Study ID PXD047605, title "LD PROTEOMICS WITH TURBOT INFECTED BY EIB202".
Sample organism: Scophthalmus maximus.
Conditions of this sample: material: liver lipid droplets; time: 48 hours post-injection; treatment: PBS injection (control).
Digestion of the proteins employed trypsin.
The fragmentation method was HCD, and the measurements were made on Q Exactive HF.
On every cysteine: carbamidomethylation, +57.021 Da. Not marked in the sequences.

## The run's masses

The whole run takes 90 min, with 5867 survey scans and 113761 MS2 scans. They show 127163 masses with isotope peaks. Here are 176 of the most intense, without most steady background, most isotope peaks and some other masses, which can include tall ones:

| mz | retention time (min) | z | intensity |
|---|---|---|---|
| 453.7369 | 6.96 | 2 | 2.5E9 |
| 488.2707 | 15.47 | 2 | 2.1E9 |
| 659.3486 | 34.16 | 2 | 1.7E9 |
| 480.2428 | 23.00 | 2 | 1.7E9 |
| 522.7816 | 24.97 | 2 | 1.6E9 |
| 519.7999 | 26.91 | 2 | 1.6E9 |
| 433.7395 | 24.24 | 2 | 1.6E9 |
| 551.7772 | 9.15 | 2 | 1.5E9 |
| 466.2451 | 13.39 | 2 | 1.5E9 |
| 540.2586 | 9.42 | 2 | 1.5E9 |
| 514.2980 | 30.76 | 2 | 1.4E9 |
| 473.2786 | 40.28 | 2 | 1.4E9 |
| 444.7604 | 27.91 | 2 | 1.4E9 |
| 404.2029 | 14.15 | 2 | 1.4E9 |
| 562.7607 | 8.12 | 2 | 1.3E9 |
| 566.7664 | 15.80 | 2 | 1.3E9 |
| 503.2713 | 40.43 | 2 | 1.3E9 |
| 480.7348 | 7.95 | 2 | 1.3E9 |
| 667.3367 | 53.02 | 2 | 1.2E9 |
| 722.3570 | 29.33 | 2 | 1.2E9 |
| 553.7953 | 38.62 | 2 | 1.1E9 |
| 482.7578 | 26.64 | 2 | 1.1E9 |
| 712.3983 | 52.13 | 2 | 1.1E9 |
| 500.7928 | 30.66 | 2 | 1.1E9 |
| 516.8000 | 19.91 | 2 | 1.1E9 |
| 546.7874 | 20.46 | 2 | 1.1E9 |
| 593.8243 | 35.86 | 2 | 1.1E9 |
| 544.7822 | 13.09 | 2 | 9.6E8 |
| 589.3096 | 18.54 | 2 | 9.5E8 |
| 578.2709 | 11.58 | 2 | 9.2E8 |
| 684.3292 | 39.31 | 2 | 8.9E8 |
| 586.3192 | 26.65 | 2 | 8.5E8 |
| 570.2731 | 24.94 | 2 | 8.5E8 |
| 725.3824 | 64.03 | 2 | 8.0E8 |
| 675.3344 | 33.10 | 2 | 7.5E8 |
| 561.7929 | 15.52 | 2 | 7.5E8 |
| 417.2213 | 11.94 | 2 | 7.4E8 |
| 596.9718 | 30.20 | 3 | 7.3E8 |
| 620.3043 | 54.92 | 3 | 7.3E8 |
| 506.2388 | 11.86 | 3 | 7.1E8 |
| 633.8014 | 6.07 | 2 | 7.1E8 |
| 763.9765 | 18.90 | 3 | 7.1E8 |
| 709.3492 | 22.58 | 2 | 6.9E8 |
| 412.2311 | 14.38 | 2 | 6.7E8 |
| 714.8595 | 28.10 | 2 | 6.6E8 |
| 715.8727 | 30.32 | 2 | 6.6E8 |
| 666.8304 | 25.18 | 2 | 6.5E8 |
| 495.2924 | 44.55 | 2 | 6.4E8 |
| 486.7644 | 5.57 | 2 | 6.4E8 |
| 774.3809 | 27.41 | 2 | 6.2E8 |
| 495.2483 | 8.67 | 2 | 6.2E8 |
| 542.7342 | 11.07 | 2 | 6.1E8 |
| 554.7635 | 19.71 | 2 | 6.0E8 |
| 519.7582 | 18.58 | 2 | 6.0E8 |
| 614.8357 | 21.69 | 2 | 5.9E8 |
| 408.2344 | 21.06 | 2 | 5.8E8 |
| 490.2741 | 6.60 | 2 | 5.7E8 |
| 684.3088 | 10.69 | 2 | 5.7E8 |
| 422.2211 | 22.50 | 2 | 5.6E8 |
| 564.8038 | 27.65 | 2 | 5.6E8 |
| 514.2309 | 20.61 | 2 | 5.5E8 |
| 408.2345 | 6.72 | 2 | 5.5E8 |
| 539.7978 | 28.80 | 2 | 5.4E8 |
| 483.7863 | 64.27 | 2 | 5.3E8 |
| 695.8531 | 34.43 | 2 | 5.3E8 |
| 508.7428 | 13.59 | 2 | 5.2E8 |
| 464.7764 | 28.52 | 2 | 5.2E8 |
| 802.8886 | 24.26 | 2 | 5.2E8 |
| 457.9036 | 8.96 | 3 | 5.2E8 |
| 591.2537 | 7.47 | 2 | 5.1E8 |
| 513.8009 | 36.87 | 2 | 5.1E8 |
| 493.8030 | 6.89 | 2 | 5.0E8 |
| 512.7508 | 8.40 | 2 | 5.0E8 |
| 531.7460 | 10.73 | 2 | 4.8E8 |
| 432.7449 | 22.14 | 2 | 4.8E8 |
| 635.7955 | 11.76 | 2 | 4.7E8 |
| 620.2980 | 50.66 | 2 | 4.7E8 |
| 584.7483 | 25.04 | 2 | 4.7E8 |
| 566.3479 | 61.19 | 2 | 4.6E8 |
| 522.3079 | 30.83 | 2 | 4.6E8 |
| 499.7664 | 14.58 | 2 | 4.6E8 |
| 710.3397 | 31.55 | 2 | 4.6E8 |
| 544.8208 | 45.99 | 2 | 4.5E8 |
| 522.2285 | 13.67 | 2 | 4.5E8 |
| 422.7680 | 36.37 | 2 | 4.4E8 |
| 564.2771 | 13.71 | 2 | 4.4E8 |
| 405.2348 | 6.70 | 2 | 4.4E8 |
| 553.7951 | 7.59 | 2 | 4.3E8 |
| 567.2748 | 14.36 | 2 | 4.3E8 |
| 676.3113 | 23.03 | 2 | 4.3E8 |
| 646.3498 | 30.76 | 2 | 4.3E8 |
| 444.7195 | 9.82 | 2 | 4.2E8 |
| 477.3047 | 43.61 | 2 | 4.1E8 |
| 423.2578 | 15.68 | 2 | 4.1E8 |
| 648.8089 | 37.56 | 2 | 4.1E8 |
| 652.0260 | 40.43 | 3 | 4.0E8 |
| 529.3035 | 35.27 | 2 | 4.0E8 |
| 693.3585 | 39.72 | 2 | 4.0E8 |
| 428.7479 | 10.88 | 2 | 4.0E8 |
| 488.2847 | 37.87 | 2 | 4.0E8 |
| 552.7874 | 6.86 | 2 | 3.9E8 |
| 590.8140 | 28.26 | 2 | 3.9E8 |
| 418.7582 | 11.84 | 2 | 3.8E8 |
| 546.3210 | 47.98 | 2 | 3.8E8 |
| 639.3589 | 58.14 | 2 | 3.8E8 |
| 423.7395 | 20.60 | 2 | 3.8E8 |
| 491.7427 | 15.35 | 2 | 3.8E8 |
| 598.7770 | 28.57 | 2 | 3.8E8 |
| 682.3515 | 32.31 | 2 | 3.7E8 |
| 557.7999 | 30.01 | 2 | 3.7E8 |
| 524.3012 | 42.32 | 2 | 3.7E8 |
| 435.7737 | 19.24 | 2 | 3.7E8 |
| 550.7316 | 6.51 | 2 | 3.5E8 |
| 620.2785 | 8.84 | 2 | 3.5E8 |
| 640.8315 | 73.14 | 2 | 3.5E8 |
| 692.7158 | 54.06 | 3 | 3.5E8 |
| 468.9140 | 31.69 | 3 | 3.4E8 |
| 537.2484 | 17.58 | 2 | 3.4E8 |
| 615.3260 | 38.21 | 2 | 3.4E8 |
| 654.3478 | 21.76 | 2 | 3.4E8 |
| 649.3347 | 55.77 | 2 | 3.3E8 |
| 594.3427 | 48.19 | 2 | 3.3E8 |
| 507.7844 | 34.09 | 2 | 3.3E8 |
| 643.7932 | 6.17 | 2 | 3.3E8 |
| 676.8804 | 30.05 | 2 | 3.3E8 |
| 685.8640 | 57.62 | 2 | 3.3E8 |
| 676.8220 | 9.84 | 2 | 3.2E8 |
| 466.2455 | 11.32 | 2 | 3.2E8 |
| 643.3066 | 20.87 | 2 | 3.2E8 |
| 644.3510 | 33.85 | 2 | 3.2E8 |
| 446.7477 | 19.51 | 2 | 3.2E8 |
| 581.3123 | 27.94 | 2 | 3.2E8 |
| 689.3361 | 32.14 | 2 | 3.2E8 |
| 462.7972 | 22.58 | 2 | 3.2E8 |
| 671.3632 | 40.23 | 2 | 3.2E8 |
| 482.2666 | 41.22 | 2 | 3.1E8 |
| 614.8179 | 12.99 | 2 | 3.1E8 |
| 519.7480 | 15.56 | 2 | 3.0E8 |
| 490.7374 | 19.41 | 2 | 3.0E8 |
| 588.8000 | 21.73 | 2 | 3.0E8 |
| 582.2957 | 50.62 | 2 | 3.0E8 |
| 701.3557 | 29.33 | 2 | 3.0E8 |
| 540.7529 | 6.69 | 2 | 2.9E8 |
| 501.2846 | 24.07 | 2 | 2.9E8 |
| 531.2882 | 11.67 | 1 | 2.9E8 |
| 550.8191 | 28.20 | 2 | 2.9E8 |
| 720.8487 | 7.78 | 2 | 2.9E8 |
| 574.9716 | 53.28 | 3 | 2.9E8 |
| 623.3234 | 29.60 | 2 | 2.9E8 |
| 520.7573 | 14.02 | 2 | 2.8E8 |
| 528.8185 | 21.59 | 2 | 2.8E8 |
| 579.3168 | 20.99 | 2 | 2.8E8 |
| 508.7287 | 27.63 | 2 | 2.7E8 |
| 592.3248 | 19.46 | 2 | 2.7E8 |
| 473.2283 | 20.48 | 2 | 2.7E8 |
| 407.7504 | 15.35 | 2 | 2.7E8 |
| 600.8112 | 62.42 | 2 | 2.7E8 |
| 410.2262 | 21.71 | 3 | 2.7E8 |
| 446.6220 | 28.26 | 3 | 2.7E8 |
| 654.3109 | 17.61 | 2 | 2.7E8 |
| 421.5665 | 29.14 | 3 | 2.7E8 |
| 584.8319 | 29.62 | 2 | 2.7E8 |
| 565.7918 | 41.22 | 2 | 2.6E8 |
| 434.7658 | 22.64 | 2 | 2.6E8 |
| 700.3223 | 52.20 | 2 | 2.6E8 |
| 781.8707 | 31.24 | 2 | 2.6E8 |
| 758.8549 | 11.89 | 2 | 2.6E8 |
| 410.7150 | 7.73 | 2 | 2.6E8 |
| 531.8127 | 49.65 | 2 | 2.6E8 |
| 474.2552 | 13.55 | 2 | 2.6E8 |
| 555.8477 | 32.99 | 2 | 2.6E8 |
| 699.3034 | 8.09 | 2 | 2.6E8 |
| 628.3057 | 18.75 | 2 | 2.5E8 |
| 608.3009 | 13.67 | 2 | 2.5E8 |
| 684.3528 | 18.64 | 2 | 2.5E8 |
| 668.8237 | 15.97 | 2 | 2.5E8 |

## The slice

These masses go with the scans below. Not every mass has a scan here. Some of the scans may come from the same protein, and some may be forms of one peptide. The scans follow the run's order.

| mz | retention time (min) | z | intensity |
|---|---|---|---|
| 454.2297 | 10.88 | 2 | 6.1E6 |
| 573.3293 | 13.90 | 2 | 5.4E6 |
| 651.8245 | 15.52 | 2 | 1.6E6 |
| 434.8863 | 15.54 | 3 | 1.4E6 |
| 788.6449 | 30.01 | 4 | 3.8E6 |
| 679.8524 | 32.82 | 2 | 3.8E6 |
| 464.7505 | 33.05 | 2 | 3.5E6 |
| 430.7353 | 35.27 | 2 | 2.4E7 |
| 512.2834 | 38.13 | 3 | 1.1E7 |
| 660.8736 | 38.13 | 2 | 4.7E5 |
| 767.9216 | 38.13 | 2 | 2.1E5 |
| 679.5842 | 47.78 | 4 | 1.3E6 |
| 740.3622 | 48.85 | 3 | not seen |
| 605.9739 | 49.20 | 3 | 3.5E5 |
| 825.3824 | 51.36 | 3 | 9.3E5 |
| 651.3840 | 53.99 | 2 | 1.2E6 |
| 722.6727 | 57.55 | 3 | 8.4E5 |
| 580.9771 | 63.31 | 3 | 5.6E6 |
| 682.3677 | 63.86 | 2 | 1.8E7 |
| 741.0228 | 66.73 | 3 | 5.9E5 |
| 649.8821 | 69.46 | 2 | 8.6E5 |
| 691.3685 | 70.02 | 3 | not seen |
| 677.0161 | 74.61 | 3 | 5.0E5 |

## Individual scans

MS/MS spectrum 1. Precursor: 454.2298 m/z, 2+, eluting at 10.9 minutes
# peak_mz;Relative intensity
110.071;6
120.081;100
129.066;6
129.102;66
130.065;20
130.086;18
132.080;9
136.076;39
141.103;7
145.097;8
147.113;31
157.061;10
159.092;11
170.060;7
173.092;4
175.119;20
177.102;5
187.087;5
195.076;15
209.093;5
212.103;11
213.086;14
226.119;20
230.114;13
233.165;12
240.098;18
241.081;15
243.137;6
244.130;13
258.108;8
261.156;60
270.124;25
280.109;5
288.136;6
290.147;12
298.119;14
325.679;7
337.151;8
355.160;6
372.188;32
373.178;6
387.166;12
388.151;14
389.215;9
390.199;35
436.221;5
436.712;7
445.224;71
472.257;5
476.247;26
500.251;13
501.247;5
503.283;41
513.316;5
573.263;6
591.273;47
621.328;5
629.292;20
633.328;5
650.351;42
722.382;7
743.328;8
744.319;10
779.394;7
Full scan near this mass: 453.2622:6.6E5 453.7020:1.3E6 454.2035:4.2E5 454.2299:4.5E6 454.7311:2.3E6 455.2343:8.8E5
Marked peaks:
- 120.081: imm F
- 445.224: parent-H2O++
- 129.102: y1-H2O
- 261.156: y2
- 650.351: y5
- 503.283: y4
- 390.199: y3
- 372.188: y3-H2O
- 147.113: y1
- 629.292: b5-H2O
- 130.086: y1-NH3
- 240.098: b2-H2O
- 241.081: b2-NH3
- 388.151: b3-NH3
- 500.251: b4-H2O
- 244.130: y2-NH3
- 230.114: a2
- 387.166: b3-H2O
- 744.319: b6-NH3
- 258.108: b2
- 325.679: y5++
- 779.394: y6
- 243.137: y4-H2O++
- 633.328: y5-NH3
Proposed sequence: QEFLENK
Estimated confidence: 0.99

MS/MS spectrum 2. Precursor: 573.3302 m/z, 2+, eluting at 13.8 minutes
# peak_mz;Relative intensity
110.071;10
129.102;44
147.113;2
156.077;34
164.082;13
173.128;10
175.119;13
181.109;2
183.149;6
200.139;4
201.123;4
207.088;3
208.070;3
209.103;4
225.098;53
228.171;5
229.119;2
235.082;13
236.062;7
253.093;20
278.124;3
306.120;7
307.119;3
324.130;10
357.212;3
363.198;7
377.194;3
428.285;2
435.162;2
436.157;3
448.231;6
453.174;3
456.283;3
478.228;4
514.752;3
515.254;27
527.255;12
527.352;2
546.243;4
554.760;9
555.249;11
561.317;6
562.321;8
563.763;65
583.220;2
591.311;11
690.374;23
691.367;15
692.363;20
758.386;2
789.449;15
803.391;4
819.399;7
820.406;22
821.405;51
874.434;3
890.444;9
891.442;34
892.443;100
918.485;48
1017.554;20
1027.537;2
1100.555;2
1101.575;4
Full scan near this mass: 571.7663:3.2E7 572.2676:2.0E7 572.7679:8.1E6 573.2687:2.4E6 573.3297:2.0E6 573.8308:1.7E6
Marked peaks:
- 918.485: y8
- 690.374: y6
- 1017.554: y9
- 789.449: y7
- 175.119: y1
- 591.311: y5
- 363.198: y3
- 228.171: b2
- 478.228: y4
- 357.212: b3
- 456.283: b4
- 428.285: a4
Proposed sequence: KVEVVIDTSR
Estimated confidence: 0.99

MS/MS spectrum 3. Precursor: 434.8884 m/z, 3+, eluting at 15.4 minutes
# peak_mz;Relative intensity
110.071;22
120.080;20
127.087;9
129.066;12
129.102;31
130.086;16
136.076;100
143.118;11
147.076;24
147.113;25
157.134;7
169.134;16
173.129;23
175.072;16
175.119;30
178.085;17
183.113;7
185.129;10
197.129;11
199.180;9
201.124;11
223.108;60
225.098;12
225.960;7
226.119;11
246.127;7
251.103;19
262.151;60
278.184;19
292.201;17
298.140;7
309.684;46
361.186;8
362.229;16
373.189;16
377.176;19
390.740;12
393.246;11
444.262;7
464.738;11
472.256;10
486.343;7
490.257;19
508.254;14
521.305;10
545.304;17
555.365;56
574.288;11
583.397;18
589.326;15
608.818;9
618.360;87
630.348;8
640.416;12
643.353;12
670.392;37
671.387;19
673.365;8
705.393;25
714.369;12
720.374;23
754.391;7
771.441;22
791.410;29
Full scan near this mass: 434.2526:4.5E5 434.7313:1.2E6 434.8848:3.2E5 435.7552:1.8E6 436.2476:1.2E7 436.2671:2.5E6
Marked peaks:
- 262.151: y2
- 175.119: y1
- 791.410: y7
- 147.076: a2
- 720.374: y6
- 110.071: imm H
- 377.176: y3
- 175.072: b2
- 589.326: y5
- 508.254: y9++
- 464.738: y8++
- 472.256: y4-H2O
Proposed sequence: SSLSHAMVIDSR
Estimated confidence: 0.99

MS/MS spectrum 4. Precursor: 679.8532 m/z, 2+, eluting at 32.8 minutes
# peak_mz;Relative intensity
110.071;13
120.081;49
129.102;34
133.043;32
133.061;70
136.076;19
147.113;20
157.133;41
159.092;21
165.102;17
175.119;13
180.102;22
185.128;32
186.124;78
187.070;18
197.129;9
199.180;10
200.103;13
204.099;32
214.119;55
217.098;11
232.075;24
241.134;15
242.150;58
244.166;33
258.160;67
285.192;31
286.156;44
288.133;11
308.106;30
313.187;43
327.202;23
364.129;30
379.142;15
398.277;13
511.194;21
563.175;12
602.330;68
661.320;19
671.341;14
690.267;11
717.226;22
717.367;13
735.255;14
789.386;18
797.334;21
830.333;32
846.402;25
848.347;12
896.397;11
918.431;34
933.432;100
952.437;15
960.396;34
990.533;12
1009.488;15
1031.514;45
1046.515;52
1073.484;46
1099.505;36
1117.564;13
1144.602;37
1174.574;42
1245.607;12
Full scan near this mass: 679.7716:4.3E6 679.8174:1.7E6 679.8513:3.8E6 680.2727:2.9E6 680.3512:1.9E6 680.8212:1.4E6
Marked peaks:
- 933.432: y8
- 602.330: y5
- 242.150: b3
- 1046.515: y9
- 120.081: imm F
- 313.187: b4
- 1174.574: y11
- 157.133: a2
- 129.102: y1-H2O
- 244.166: y2
- 185.128: b2
- 285.192: a4
- 846.402: y7
- 147.113: y1
- 671.341: parent-NH3++
- 200.103: int(AGA)
- 1245.607: y12
Proposed sequence: LAGALSEDPNFPK
Estimated confidence: 0.99

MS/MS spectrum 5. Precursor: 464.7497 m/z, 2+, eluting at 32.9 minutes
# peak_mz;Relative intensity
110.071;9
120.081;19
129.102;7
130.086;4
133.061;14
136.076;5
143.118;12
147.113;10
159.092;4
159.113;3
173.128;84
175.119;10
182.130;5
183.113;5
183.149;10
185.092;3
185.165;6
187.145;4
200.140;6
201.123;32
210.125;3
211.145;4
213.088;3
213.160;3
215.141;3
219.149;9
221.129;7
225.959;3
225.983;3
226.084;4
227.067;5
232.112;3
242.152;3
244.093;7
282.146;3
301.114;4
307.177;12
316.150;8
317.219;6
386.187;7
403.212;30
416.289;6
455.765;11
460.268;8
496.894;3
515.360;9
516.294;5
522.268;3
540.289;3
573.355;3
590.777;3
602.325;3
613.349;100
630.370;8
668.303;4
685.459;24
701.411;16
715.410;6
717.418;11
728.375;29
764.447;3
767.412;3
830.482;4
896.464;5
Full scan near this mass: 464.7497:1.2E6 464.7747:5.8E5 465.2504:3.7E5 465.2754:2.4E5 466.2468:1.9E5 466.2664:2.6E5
Marked peaks:
- 613.349: y5
- 173.128: a2
- 201.123: b2
- 403.212: y3
- 728.375: y6
- 307.177: y5++
- 175.119: y1
- 183.149: int(PL-CO)
- 316.150: b3
- 386.187: y3-NH3
- 183.113: b2-H2O
- 516.294: y4
- 211.145: int(PL)
- 213.088: int(DP)
- 185.092: int(DP-CO)
Proposed sequence: SLDPLPMR
Estimated confidence: 0.95
Looks chimeric with: QVAGLWVR, 2+, precursor 464.77. Ions: y3 460.268, y4 573.355, y5 630.370, y6 701.411

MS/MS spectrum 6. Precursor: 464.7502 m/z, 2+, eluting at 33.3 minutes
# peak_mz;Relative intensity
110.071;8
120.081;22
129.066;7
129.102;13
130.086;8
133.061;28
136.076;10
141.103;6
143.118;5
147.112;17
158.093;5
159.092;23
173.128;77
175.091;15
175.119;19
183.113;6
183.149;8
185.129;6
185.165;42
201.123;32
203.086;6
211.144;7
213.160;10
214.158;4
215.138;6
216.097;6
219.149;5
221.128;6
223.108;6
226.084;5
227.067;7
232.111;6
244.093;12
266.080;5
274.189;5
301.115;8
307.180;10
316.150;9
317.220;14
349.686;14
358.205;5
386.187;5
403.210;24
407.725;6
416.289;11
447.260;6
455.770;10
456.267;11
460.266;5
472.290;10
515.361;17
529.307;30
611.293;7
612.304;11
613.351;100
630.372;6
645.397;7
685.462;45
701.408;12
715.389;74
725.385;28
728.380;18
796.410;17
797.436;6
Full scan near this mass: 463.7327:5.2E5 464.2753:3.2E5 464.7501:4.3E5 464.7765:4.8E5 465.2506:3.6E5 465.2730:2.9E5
The same precursor as scan 5 and at about the same time. Shared peaks include scan 5's b2, b3, y1, y3, y5, y5++ and y6.
Marked peaks:
- 613.351: y5
- 173.128: a2
- 201.123: b2
- 403.210: y3
- 175.119: y1
- 728.380: y6
- 307.180: y5++
- 316.150: b3
- 183.113: b2-H2O
- 158.093: y1-NH3
- 386.187: y3-NH3
Proposed sequence: SLDPLPMR
Estimated confidence: 0.90

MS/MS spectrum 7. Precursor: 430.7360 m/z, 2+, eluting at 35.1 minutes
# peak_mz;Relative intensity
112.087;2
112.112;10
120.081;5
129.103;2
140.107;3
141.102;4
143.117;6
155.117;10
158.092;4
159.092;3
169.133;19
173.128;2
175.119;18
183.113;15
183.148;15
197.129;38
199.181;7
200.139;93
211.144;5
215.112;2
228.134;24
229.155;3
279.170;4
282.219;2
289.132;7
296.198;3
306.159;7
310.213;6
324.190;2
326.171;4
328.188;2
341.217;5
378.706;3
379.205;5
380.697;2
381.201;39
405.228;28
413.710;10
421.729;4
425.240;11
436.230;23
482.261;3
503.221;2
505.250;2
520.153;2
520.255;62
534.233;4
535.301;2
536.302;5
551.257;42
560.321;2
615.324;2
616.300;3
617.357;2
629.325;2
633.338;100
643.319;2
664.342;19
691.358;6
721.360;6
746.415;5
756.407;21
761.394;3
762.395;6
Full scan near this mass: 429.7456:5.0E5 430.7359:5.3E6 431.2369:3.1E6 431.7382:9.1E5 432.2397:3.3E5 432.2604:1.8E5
Marked peaks:
- 633.338: y5
- 200.139: a2
- 520.255: y4
- 405.228: y3
- 228.134: b2
- 175.119: y1
- 289.132: y2-NH3
- 306.159: y2
- 341.217: b3
- 746.415: y6
- 421.729: parent-H2O++
- 158.092: y1-NH3
- 328.188: int(IDV)
- 112.087: imm R-NH3
- 324.190: b3-NH3
- 615.324: y5-H2O
Proposed sequence: NLIDVMR
Estimated confidence: 0.99

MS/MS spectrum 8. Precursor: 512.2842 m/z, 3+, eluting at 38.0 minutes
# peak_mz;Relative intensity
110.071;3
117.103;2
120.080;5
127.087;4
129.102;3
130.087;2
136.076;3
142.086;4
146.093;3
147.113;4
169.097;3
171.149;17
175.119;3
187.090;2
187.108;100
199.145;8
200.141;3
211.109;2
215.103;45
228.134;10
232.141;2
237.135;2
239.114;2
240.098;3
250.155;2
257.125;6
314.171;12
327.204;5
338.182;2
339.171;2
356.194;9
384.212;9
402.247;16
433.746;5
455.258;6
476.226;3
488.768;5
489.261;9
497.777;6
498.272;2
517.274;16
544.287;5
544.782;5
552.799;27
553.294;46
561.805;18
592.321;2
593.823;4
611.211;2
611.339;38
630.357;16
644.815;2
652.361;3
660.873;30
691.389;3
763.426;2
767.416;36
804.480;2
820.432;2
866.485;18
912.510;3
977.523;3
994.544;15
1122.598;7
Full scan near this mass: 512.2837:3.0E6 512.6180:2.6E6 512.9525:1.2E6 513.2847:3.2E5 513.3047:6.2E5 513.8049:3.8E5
Marked peaks:
- 187.108: a2
- 553.294: y10-NH3++
- 215.103: b2
- 611.339: y11++
- 767.416: y7
- 660.873: y12++
- 552.799: y10-H2O++
- 561.805: y10++
- 866.485: y8
- 171.149: int(VV-CO)
- 402.247: y4
- 630.357: y6
- 517.274: y5
- 994.544: y9
- 314.171: b3
- 228.134: int(VQ)
- 384.212: y7++
- 489.261: y9-NH3++
- 356.194: int(VQQ)
- 199.145: int(VV)
- 1122.598: y10
- 497.777: y9++
- 257.125: int(QQ)
- 455.258: int(VVQQ)
- 327.204: int(VVQ)
- 433.746: y8++
- 488.768: y9-H2O++
- 977.523: y9-NH3
- 110.071: imm H
- 175.119: y1
- 200.141: int(VQ-CO)
- 232.141: y2
- 237.135: int(VH)
Proposed sequence: DVVVQQVHIDGLGR
Estimated confidence: 0.99

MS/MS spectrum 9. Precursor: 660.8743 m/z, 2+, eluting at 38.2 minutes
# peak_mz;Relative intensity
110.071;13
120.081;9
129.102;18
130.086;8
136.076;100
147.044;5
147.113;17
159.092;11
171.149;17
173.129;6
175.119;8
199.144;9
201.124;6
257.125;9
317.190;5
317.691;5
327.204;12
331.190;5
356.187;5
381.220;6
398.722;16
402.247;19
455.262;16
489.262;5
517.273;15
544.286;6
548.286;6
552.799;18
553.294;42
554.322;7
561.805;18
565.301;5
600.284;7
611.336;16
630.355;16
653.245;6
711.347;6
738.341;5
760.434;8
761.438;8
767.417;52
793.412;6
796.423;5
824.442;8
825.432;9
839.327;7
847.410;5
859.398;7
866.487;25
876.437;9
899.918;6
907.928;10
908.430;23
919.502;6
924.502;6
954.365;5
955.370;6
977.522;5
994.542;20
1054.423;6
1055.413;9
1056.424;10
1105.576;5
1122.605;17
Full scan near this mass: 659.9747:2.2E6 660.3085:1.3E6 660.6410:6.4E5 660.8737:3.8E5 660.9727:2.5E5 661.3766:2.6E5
Against scan 8, the neutral mass is about 214.10 Da lighter. The two peak together, so the shorter may have broken off the longer in the ion source. Recurring here: scan 8's y5, y6, y7, y8, y9, y10, y10++ and y11++.
Marked peaks:
- 767.417: y7
- 553.294: y10-NH3++
- 866.487: y8
- 994.542: y9
- 402.247: y4
- 561.805: y10++
- 552.799: y10-H2O++
- 1122.605: y10
- 171.149: a2
- 630.355: y6
- 455.262: b4
- 611.336: y11++
- 517.273: y5
- 110.071: imm H
- 327.204: b3
- 257.125: int(QQ)
- 199.144: b2
- 175.119: y1
- 919.502: b8
- 977.522: y9-NH3
- 489.262: y9-NH3++
- 565.301: b11-NH3++
- 1105.576: y10-NH3
Proposed sequence: VVQQVHIDGLGR
Estimated confidence: 0.99

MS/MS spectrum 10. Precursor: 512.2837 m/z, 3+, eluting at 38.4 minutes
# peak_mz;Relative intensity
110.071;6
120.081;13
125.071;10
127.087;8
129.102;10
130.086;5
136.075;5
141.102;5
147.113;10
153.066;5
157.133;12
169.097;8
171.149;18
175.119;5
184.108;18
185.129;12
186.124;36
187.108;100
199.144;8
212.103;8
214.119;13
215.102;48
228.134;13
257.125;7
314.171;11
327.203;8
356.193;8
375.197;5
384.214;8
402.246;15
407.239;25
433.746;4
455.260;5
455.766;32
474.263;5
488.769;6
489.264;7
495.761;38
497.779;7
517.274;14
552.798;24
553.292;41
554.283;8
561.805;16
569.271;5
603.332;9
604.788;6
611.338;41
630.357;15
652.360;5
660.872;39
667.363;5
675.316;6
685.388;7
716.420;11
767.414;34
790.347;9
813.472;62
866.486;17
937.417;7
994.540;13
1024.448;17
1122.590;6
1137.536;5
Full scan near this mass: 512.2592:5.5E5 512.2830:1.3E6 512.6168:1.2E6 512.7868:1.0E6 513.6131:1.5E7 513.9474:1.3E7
Same precursor as scan 8 and at about the same time. Recurring here: that scan's y8, y8++, y9, y9++, y10, y10++, y11++ and y12++.
Marked peaks:
- 187.108: a2
- 215.102: b2
- 553.292: y10-NH3++
- 611.338: y11++
- 660.872: y12++
- 767.414: y7
- 552.798: y10-H2O++
- 171.149: int(VV-CO)
- 866.486: y8
- 561.805: y10++
- 402.246: y4
- 630.357: y6
- 517.274: y5
- 228.134: int(VQ)
- 994.540: y9
- 314.171: b3
- 356.193: int(VQQ)
- 199.144: int(VV)
- 384.214: y7++
- 489.264: y9-NH3++
- 497.779: y9++
- 257.125: int(QQ)
- 1122.590: y10
- 110.071: imm H
- 488.769: y9-H2O++
- 175.119: y1
- 455.260: int(VVQQ)
- 652.360: b12++
- 433.746: y8++
Proposed sequence: DVVVQQVHIDGLGR
Estimated confidence: 0.99
Looks chimeric with: NVIALSFDYHGGGGK, 3+, precursor 512.26. Ions: y1 147.113, b2 214.119, b3 327.203, y5 375.197, y8 790.347, y9 937.417, y10 1024.448, y11 1137.536

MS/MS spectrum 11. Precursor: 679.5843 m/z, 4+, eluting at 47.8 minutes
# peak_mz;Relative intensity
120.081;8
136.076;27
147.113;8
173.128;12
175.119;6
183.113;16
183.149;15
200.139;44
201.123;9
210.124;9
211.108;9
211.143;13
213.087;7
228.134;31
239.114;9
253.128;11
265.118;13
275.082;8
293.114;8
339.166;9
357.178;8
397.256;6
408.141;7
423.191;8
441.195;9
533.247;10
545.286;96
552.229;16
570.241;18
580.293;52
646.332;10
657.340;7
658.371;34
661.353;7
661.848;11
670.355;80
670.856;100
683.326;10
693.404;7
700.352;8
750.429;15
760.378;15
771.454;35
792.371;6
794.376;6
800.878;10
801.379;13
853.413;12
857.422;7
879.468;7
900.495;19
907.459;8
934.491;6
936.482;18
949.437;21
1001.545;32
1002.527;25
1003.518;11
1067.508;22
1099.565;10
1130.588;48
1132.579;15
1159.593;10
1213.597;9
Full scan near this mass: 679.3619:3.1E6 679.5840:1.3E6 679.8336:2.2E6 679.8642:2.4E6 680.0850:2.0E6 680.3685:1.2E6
Marked peaks:
- 136.076: imm Y
- 936.482: y9
- 760.378: b6
- 750.429: y7
- 801.379: y14++ M+1
- 646.332: b5
- 1099.565: y10
- 533.247: b4
- 800.878: y14++
- 1213.597: y11
- 239.114: b2
- 120.081: imm F
- 147.113: y1
- 879.468: y8
- 693.404: y6
- 857.422: y15++
- 792.371: y14-NH3++
- 397.256: y3
Proposed sequence: THFFLNAGNLCNLNYGEGPQAHLK
Estimated confidence: 0.99
Looks chimeric with: QVETELLPCLR, 2+, precursor 679.36. Ions: y1 175.119, b2 228.134, b3 357.178, y4 545.286, y5 658.371, b6 700.352, y6 771.454, y7 900.495, y8 1001.545, y9 1130.588

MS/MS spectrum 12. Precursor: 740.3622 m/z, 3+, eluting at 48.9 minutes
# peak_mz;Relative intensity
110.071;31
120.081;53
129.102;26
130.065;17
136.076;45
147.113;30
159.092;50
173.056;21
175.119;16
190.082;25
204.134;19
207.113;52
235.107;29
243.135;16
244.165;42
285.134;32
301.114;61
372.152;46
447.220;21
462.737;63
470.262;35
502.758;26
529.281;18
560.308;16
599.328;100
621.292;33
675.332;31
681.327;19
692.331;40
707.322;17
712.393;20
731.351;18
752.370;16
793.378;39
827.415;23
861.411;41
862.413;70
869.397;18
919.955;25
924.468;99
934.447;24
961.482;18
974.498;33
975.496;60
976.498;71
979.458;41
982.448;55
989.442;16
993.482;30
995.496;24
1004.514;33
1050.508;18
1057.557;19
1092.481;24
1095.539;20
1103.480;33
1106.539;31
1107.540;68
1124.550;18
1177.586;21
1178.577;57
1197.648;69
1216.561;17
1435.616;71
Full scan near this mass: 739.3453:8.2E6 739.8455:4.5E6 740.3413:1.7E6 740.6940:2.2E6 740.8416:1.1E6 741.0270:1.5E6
Marked peaks:
- 924.468: y8
- 462.737: y8++
- 982.448: b10
- 244.165: y2
- 470.262: y4
- 1106.539: y10-H2O
- 147.113: y1
- 129.102: y1-H2O
- 995.496: y9
- 827.415: y7
- 1095.539: b11
- 712.393: y6
- 1124.550: y10
Proposed sequence: GPELGVQADDIEAPDIEPEPK
Estimated confidence: 0.90
Looks chimeric with: DGQAMLWDLNEGK, 2+, precursor 738.84. Ions: b2 173.056, y2 204.134, b3 301.114, b4 372.152, y4 447.220, y5 560.308, y6 675.332, y7 861.411, y8 974.498

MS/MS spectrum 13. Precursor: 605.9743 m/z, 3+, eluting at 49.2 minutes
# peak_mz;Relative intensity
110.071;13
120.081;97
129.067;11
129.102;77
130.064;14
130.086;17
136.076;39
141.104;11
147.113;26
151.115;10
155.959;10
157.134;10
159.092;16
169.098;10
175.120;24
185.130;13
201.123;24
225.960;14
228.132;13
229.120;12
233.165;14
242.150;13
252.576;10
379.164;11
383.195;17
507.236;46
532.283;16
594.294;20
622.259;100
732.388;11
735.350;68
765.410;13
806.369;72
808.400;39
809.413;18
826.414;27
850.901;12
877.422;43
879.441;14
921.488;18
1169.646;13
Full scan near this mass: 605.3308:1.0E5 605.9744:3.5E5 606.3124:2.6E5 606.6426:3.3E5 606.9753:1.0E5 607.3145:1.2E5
Marked peaks:
- 622.259: y5
- 806.369: y7
- 735.350: y6
- 507.236: y4
- 877.422: y8
- 808.400: b7-H2O
- 826.414: b7
- 175.120: y1
- 201.123: int(DL-CO)
- 594.294: b5-H2O
- 921.488: b8-H2O
- 383.195: int(PAVD)
- 159.092: imm W
- 532.283: b10-H2O++
- 185.130: int(LA)
- 229.120: int(DL)
- 141.104: int(PA-CO)
- 169.098: int(PA)
- 157.134: int(LA-CO)
Proposed sequence: EWKPAVDLAAIDCATR
Estimated confidence: 0.90

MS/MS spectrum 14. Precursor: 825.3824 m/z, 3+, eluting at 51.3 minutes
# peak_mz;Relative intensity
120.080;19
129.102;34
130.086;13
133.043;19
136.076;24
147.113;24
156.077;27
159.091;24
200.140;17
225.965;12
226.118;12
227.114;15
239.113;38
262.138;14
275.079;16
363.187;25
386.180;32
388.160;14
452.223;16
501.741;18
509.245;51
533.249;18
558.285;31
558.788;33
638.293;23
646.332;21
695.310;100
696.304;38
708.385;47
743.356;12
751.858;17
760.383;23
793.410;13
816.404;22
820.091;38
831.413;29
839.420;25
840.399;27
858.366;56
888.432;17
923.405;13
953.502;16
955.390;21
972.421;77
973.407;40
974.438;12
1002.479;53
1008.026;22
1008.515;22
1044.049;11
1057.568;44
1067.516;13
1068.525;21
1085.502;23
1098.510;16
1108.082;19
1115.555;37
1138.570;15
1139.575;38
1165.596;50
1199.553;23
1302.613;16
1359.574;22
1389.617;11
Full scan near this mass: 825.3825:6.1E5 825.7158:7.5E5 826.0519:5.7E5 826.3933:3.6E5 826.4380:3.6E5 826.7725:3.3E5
Against scan 11, this peptide measures about 241.18 Da lighter. Shared peaks include that scan's b2, b4, b5 and b6. Moved by the same mass: that scan's y3 to 156.077 (y1 here), y6 to 452.223 (y4 here), y7 to 509.245 (y5 here), y8 to 638.293 (y6 here), y9 to 695.310 (y7 here).
Marked peaks:
- 695.310: y7
- 972.421: y9
- 858.366: y8
- 1002.479: b9
- 509.245: y5
- 239.113: b2
- 1115.555: b10
- 558.788: b10++ M+1
- 386.180: b3
- 558.285: b10++
- 831.413: b7
- 156.077: y1
- 136.076: imm Y
- 638.293: y6
- 1199.553: y11
- 760.383: b6
- 1085.502: y10
- 1359.574: y12
- 646.332: b5
- 955.390: y9-NH3
- 133.043: imm C(cam)
- 120.080: imm F
- 501.741: b9++
- 533.249: b4
- 751.858: b13++
- 888.432: b8
- 452.223: y4
- 275.079: int(CN)
- 227.114: y2
- 974.438: b17-H2O++
- 743.356: b6-NH3
- 226.118: int(PQ)
- 1389.617: b12
Proposed sequence: THFFLNAGNLCNLNYGEGPQAH
Estimated confidence: 0.99

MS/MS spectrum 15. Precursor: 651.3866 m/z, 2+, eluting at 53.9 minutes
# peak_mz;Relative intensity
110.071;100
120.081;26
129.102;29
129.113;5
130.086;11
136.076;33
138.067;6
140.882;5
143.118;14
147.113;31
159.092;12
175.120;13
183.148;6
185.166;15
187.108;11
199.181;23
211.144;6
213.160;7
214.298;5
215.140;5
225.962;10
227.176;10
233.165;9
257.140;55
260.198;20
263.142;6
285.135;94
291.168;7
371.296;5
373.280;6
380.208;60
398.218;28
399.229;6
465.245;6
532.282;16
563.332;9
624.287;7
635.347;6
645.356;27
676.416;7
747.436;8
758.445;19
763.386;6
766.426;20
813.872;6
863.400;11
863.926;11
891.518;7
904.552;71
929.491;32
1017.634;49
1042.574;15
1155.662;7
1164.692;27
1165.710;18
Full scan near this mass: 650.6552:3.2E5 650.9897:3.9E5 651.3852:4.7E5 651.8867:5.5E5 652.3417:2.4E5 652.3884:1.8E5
Marked peaks:
- 110.071: imm H
- 285.135: b2
- 904.552: y8
- 380.208: b3-H2O
- 257.140: a2
- 1017.634: y9
- 136.076: imm Y
- 929.491: b8
- 147.113: y1
- 129.102: y1-H2O
- 398.218: b3
- 1164.692: y10
- 120.081: imm F
- 199.181: int(II-CO)
- 260.198: y2
- 766.426: b7
- 1042.574: b9
- 130.086: y1-NH3
- 227.176: int(II)
- 1155.662: b10
- 373.280: y3
- 465.245: b8++
- 211.144: int(LP)
- 183.148: int(LP-CO)
Proposed sequence: HFLPTGLYIIK
Estimated confidence: 0.99

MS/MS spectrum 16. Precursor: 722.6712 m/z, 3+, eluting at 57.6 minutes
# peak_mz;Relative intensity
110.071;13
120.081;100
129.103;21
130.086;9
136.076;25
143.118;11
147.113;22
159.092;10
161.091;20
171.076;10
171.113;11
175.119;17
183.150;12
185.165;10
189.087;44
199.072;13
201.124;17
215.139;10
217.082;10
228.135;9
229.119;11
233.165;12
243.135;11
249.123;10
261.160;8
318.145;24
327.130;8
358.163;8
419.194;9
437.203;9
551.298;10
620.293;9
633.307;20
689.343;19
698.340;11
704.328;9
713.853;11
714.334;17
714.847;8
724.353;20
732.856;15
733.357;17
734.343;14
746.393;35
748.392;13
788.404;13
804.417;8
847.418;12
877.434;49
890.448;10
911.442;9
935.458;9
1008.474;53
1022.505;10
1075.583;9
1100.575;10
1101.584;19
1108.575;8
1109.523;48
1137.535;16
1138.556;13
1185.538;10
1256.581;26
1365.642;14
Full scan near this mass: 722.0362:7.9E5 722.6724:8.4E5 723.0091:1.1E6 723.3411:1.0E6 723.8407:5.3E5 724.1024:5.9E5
Marked peaks:
- 120.081: imm F
- 189.087: a2
- 136.076: imm Y
- 147.113: y1
- 129.103: y1-H2O
- 724.353: y12-NH3++
- 689.343: y5
- 733.357: y12++ M+1
- 1137.535: y9
- 732.856: y12++
- 1365.642: y11
- 788.404: y6
- 199.072: b2-H2O
- 110.071: imm H
- 217.082: b2
- 1022.505: y8
- 911.442: y15++
- 130.086: y1-NH3
- 327.130: b3-H2O
- 358.163: int(EDI)
Proposed sequence: DTQEDIVDLDSFVNQHYK
Estimated confidence: 0.99
Looks chimeric with: TSFTMMIEEVEK, 2+, precursor 722.84. Ions: b4 437.203, y5 633.307, y6 746.393, y7 877.434, y8 1008.474, y9 1109.523

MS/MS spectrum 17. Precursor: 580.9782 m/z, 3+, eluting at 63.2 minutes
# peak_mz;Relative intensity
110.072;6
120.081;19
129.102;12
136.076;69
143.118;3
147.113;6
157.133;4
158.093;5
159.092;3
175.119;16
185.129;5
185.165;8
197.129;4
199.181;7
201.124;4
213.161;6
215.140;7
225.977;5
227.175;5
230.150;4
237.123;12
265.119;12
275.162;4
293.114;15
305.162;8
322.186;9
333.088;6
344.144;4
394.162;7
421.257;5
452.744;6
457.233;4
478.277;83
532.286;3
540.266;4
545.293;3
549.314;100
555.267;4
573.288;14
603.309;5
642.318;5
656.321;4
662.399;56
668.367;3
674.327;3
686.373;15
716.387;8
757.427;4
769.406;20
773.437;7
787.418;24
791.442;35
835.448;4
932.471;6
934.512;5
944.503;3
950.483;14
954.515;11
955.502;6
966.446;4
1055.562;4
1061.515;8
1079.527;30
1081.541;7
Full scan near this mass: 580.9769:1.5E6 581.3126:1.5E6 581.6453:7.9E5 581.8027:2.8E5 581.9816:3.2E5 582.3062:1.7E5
Marked peaks:
- 549.314: y5
- 478.277: y4
- 136.076: imm Y
- 662.399: y6
- 791.442: y7
- 1079.527: b9
- 787.418: b7
- 769.406: b7-H2O
- 120.081: imm F
- 175.119: y1
- 686.373: b6
- 293.114: int(YE)
- 950.483: b8
- 573.288: b5
- 237.123: int(TY-CO)
- 265.119: int(TY)
- 322.186: y2
- 1061.515: b9-H2O
- 305.162: y2-NH3
- 215.140: int(LT)
- 394.162: int(TYE)
- 199.181: int(LL-CO)
- 773.437: y7-H2O
- 932.471: b8-H2O
- 421.257: y3
- 185.129: int(IA)
- 158.093: y1-NH3
- 227.175: int(LL)
- 344.144: int(DDL)
- 275.162: y5++
- 230.150: b2
- 197.129: int(LT-H2O)
- 1055.562: y9
- 540.266: b9++
- 157.133: int(IA-CO)
- 532.286: y5-NH3
- 545.293: a5
- 668.367: b6-H2O
Proposed sequence: TKDDLLTYEIAGVFR
Estimated confidence: 0.98

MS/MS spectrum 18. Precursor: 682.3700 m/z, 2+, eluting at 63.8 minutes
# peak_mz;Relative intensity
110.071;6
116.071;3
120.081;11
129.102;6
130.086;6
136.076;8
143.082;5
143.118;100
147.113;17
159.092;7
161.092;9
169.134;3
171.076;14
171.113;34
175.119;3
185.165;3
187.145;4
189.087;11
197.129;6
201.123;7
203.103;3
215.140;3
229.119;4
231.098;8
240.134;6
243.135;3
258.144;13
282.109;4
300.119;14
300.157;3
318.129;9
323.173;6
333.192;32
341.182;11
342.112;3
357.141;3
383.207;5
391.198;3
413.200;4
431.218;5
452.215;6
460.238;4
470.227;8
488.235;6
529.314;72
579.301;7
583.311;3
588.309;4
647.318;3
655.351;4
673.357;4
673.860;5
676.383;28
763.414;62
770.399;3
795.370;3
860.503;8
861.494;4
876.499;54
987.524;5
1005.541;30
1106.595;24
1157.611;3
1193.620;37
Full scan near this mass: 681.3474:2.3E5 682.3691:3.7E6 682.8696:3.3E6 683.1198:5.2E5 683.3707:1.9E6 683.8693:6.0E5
Marked peaks:
- 143.118: a2
- 529.314: y4
- 763.414: y6
- 876.499: y7
- 1193.620: y10
- 171.113: b2
- 333.192: y2
- 1005.541: y8
- 676.383: y5
- 1106.595: y9
- 147.113: y1
- 300.119: int(STE-H2O)
- 171.076: int(ST-H2O)
- 258.144: b3
- 189.087: int(ST)
- 120.081: imm F
- 341.182: b4-H2O
- 318.129: int(STE)
- 161.092: int(ST-CO)
- 231.098: int(TE)
- 470.227: b5-H2O
- 201.123: int(IS)
- 159.092: imm W
- 197.129: int(PV)
- 240.134: b3-H2O
- 488.235: b5
- 129.102: y1-H2O
- 130.086: y1-NH3
- 987.524: y8-H2O
- 383.207: int(PVW)
- 673.860: parent-NH3++
- 460.238: a5
- 588.309: y10-H2O++
- 673.357: parent-H2O++
- 583.311: b6-H2O
- 203.103: int(TE-CO)
- 215.140: int(EL-CO)
- 243.135: int(EL)
- 169.134: int(PV-CO)
Proposed sequence: GISTELSFPVWK
Estimated confidence: 0.99

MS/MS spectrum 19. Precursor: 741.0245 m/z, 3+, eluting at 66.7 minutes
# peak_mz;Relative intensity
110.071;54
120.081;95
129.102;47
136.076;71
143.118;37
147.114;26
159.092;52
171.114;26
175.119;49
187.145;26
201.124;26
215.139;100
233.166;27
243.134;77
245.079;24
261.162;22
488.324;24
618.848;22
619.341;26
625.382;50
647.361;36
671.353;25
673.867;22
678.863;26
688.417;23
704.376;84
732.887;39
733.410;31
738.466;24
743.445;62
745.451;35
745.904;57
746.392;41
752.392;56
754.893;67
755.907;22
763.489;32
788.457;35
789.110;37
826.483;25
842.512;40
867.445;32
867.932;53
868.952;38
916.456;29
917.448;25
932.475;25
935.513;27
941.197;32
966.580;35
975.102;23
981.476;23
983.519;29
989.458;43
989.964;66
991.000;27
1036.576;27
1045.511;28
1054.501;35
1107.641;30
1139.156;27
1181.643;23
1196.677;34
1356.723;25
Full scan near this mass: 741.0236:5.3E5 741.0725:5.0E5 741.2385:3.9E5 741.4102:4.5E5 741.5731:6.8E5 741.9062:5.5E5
Marked peaks:
- 215.139: a2
- 120.081: imm F
- 243.134: b2
- 989.964: y16++ M+1
- 752.392: y12++
- 110.071: imm H
- 625.382: y5
- 175.119: y1
- 989.458: y16++
- 966.580: y8
- 1196.677: y10
- 867.445: y14++
- 678.863: y11++
- 1356.723: y11
- 738.466: y6
- 488.324: y4
Proposed sequence: IEDETEFCTEDLLHTVLR selected as M+1
Estimated confidence: 0.99

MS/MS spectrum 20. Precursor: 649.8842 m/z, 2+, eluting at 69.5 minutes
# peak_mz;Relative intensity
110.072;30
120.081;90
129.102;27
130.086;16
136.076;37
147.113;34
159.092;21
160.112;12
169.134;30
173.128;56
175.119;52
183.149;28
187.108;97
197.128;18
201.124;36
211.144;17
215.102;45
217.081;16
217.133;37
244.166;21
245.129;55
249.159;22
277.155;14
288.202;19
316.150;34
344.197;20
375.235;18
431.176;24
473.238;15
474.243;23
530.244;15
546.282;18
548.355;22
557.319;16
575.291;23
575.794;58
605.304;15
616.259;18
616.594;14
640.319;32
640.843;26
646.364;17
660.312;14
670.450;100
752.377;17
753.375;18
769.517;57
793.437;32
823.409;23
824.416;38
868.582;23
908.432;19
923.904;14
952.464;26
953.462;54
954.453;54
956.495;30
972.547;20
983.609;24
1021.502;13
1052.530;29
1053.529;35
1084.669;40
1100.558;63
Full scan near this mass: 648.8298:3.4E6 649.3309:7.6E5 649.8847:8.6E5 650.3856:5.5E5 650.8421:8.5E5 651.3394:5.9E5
Marked peaks:
- 670.450: y6
- 187.108: a2
- 769.517: y7
- 215.102: b2
- 1084.669: y10
- 147.113: y1
- 316.150: b3
- 129.102: y1-H2O
- 431.176: b4
- 983.609: y9
- 868.582: y8
- 130.086: y1-NH3
- 530.244: b5
Proposed sequence: DVTDVVPLSIIK
Estimated confidence: 0.99

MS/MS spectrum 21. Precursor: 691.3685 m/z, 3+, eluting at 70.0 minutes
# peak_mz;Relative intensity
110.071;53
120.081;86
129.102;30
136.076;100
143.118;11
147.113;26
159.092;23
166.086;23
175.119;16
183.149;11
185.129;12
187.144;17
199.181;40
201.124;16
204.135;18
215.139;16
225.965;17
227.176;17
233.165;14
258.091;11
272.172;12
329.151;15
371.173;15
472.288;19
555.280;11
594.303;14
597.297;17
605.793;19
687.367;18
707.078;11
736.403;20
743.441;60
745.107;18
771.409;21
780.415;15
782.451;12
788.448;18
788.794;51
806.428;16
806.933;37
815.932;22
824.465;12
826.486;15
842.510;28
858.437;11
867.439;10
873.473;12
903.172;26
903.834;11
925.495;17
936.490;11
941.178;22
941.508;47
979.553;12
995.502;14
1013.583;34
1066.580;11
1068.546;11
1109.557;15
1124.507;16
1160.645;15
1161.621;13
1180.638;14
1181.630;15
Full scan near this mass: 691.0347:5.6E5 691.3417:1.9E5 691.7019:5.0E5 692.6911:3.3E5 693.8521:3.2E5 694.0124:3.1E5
Marked peaks: no assignments
Proposed sequence: no reliable match

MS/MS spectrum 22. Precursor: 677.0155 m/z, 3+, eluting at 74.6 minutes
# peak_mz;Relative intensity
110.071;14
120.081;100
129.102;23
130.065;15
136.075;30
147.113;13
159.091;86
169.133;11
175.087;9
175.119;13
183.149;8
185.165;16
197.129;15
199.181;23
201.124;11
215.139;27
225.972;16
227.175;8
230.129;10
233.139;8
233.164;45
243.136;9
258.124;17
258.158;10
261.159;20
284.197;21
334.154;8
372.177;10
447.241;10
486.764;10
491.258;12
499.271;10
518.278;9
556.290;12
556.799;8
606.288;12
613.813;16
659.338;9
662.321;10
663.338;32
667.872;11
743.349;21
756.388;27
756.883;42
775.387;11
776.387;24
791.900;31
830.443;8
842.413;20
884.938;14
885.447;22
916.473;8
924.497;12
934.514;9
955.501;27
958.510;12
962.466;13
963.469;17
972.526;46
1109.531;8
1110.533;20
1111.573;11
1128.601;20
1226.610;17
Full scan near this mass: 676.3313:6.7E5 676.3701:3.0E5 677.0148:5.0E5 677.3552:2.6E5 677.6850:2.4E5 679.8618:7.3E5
Marked peaks:
- 120.081: imm F
- 159.091: imm W
- 233.164: a2
- 756.883: y13++ M+1
- 663.338: y12++
- 791.900: y14++
- 756.388: y13++
- 955.501: y8
- 885.447: y15++ M+1
- 743.349: y6
- 261.159: b2
- 842.413: y7
- 1226.610: y11
- 258.124: int(WA)
- 613.813: y11++
- 884.938: y15++
- 110.071: imm H
- 175.119: y1
- 556.290: y10++
- 606.288: y5
- 491.258: y4
- 1111.573: y10
- 258.158: y2-H2O
- 372.177: y6++
- 447.241: b3
- 230.129: int(WA-CO)
- 518.278: b4
- 334.154: int(FW)
Proposed sequence: LFWAWVDGVIVHDSQTR
Estimated confidence: 0.99

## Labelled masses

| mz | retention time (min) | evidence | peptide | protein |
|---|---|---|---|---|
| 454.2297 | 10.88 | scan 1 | QEFLENK | samm50 |
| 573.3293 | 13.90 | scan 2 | KVEVVIDTSR | samm50 |
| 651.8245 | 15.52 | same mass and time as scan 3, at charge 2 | SSLSHAMVIDSR | samm50 |
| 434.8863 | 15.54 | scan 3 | SSLSHAMVIDSR | samm50 |
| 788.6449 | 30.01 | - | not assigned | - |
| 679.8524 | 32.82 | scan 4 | LAGALSEDPNFPK | QSOX1 |
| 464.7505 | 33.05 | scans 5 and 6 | SLDPLPMR | samm50 |
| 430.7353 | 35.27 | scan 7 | NLIDVMR | samm50 |
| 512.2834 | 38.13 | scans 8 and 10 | DVVVQQVHIDGLGR | samm50 |
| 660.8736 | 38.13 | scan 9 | VVQQVHIDGLGR | samm50 |
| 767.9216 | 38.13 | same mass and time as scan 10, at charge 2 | DVVVQQVHIDGLGR | samm50 |
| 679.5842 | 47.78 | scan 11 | THFFLNAGNLCNLNYGEGPQAHLK | samm50 |
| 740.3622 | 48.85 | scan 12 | GPELGVQADDIEAPDIEPEPK | samm50 |
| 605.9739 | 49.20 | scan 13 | EWKPAVDLAAIDCATR | QSOX1 |
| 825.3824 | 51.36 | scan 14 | THFFLNAGNLCNLNYGEGPQAH | samm50 |
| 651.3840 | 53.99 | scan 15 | HFLPTGLYIIK | cmtr1 |
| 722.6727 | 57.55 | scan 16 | DTQEDIVDLDSFVNQHYK | QSOX1 |
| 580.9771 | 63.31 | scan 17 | TKDDLLTYEIAGVFR | samm50 |
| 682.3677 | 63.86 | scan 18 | GISTELSFPVWK | samm50 |
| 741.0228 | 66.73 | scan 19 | IEDETEFCTEDLLHTVLR selected as M+1 | cmtr1 |
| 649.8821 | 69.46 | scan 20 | DVTDVVPLSIIK | cmtr1 |
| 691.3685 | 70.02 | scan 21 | not assigned | - |
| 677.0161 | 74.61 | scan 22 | LFWAWVDGVIVHDSQTR | cmtr1 |

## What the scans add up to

- Scans 1, 2, 3, 5, 6, 7, 8, 9, 10, 11, 12, 14, 17 and 18: 12 peptides of POTRA domain-containing protein (samm50, A0A8D3B9V7). These scans cover residues 8-72, 75-81, 98-107, 210-221, 256-267 and 396-419 of its 472 residues.
- Scans 4, 13 and 16: 3 peptides of Sulfhydryl oxidase (QSOX1, A0A8D2ZXP5). These scans cover residues 97-112, 493-505 and 670-687 of its 817 residues.
- Scans 15, 19, 20 and 22: 4 peptides of Cap-specific mRNA (nucleoside-2'-O-)-methyltransferase 1 (cmtr1, A0A8D3AT08). These scans cover residues 175-192, 467-478, 730-740 and 794-810 of its 868 residues.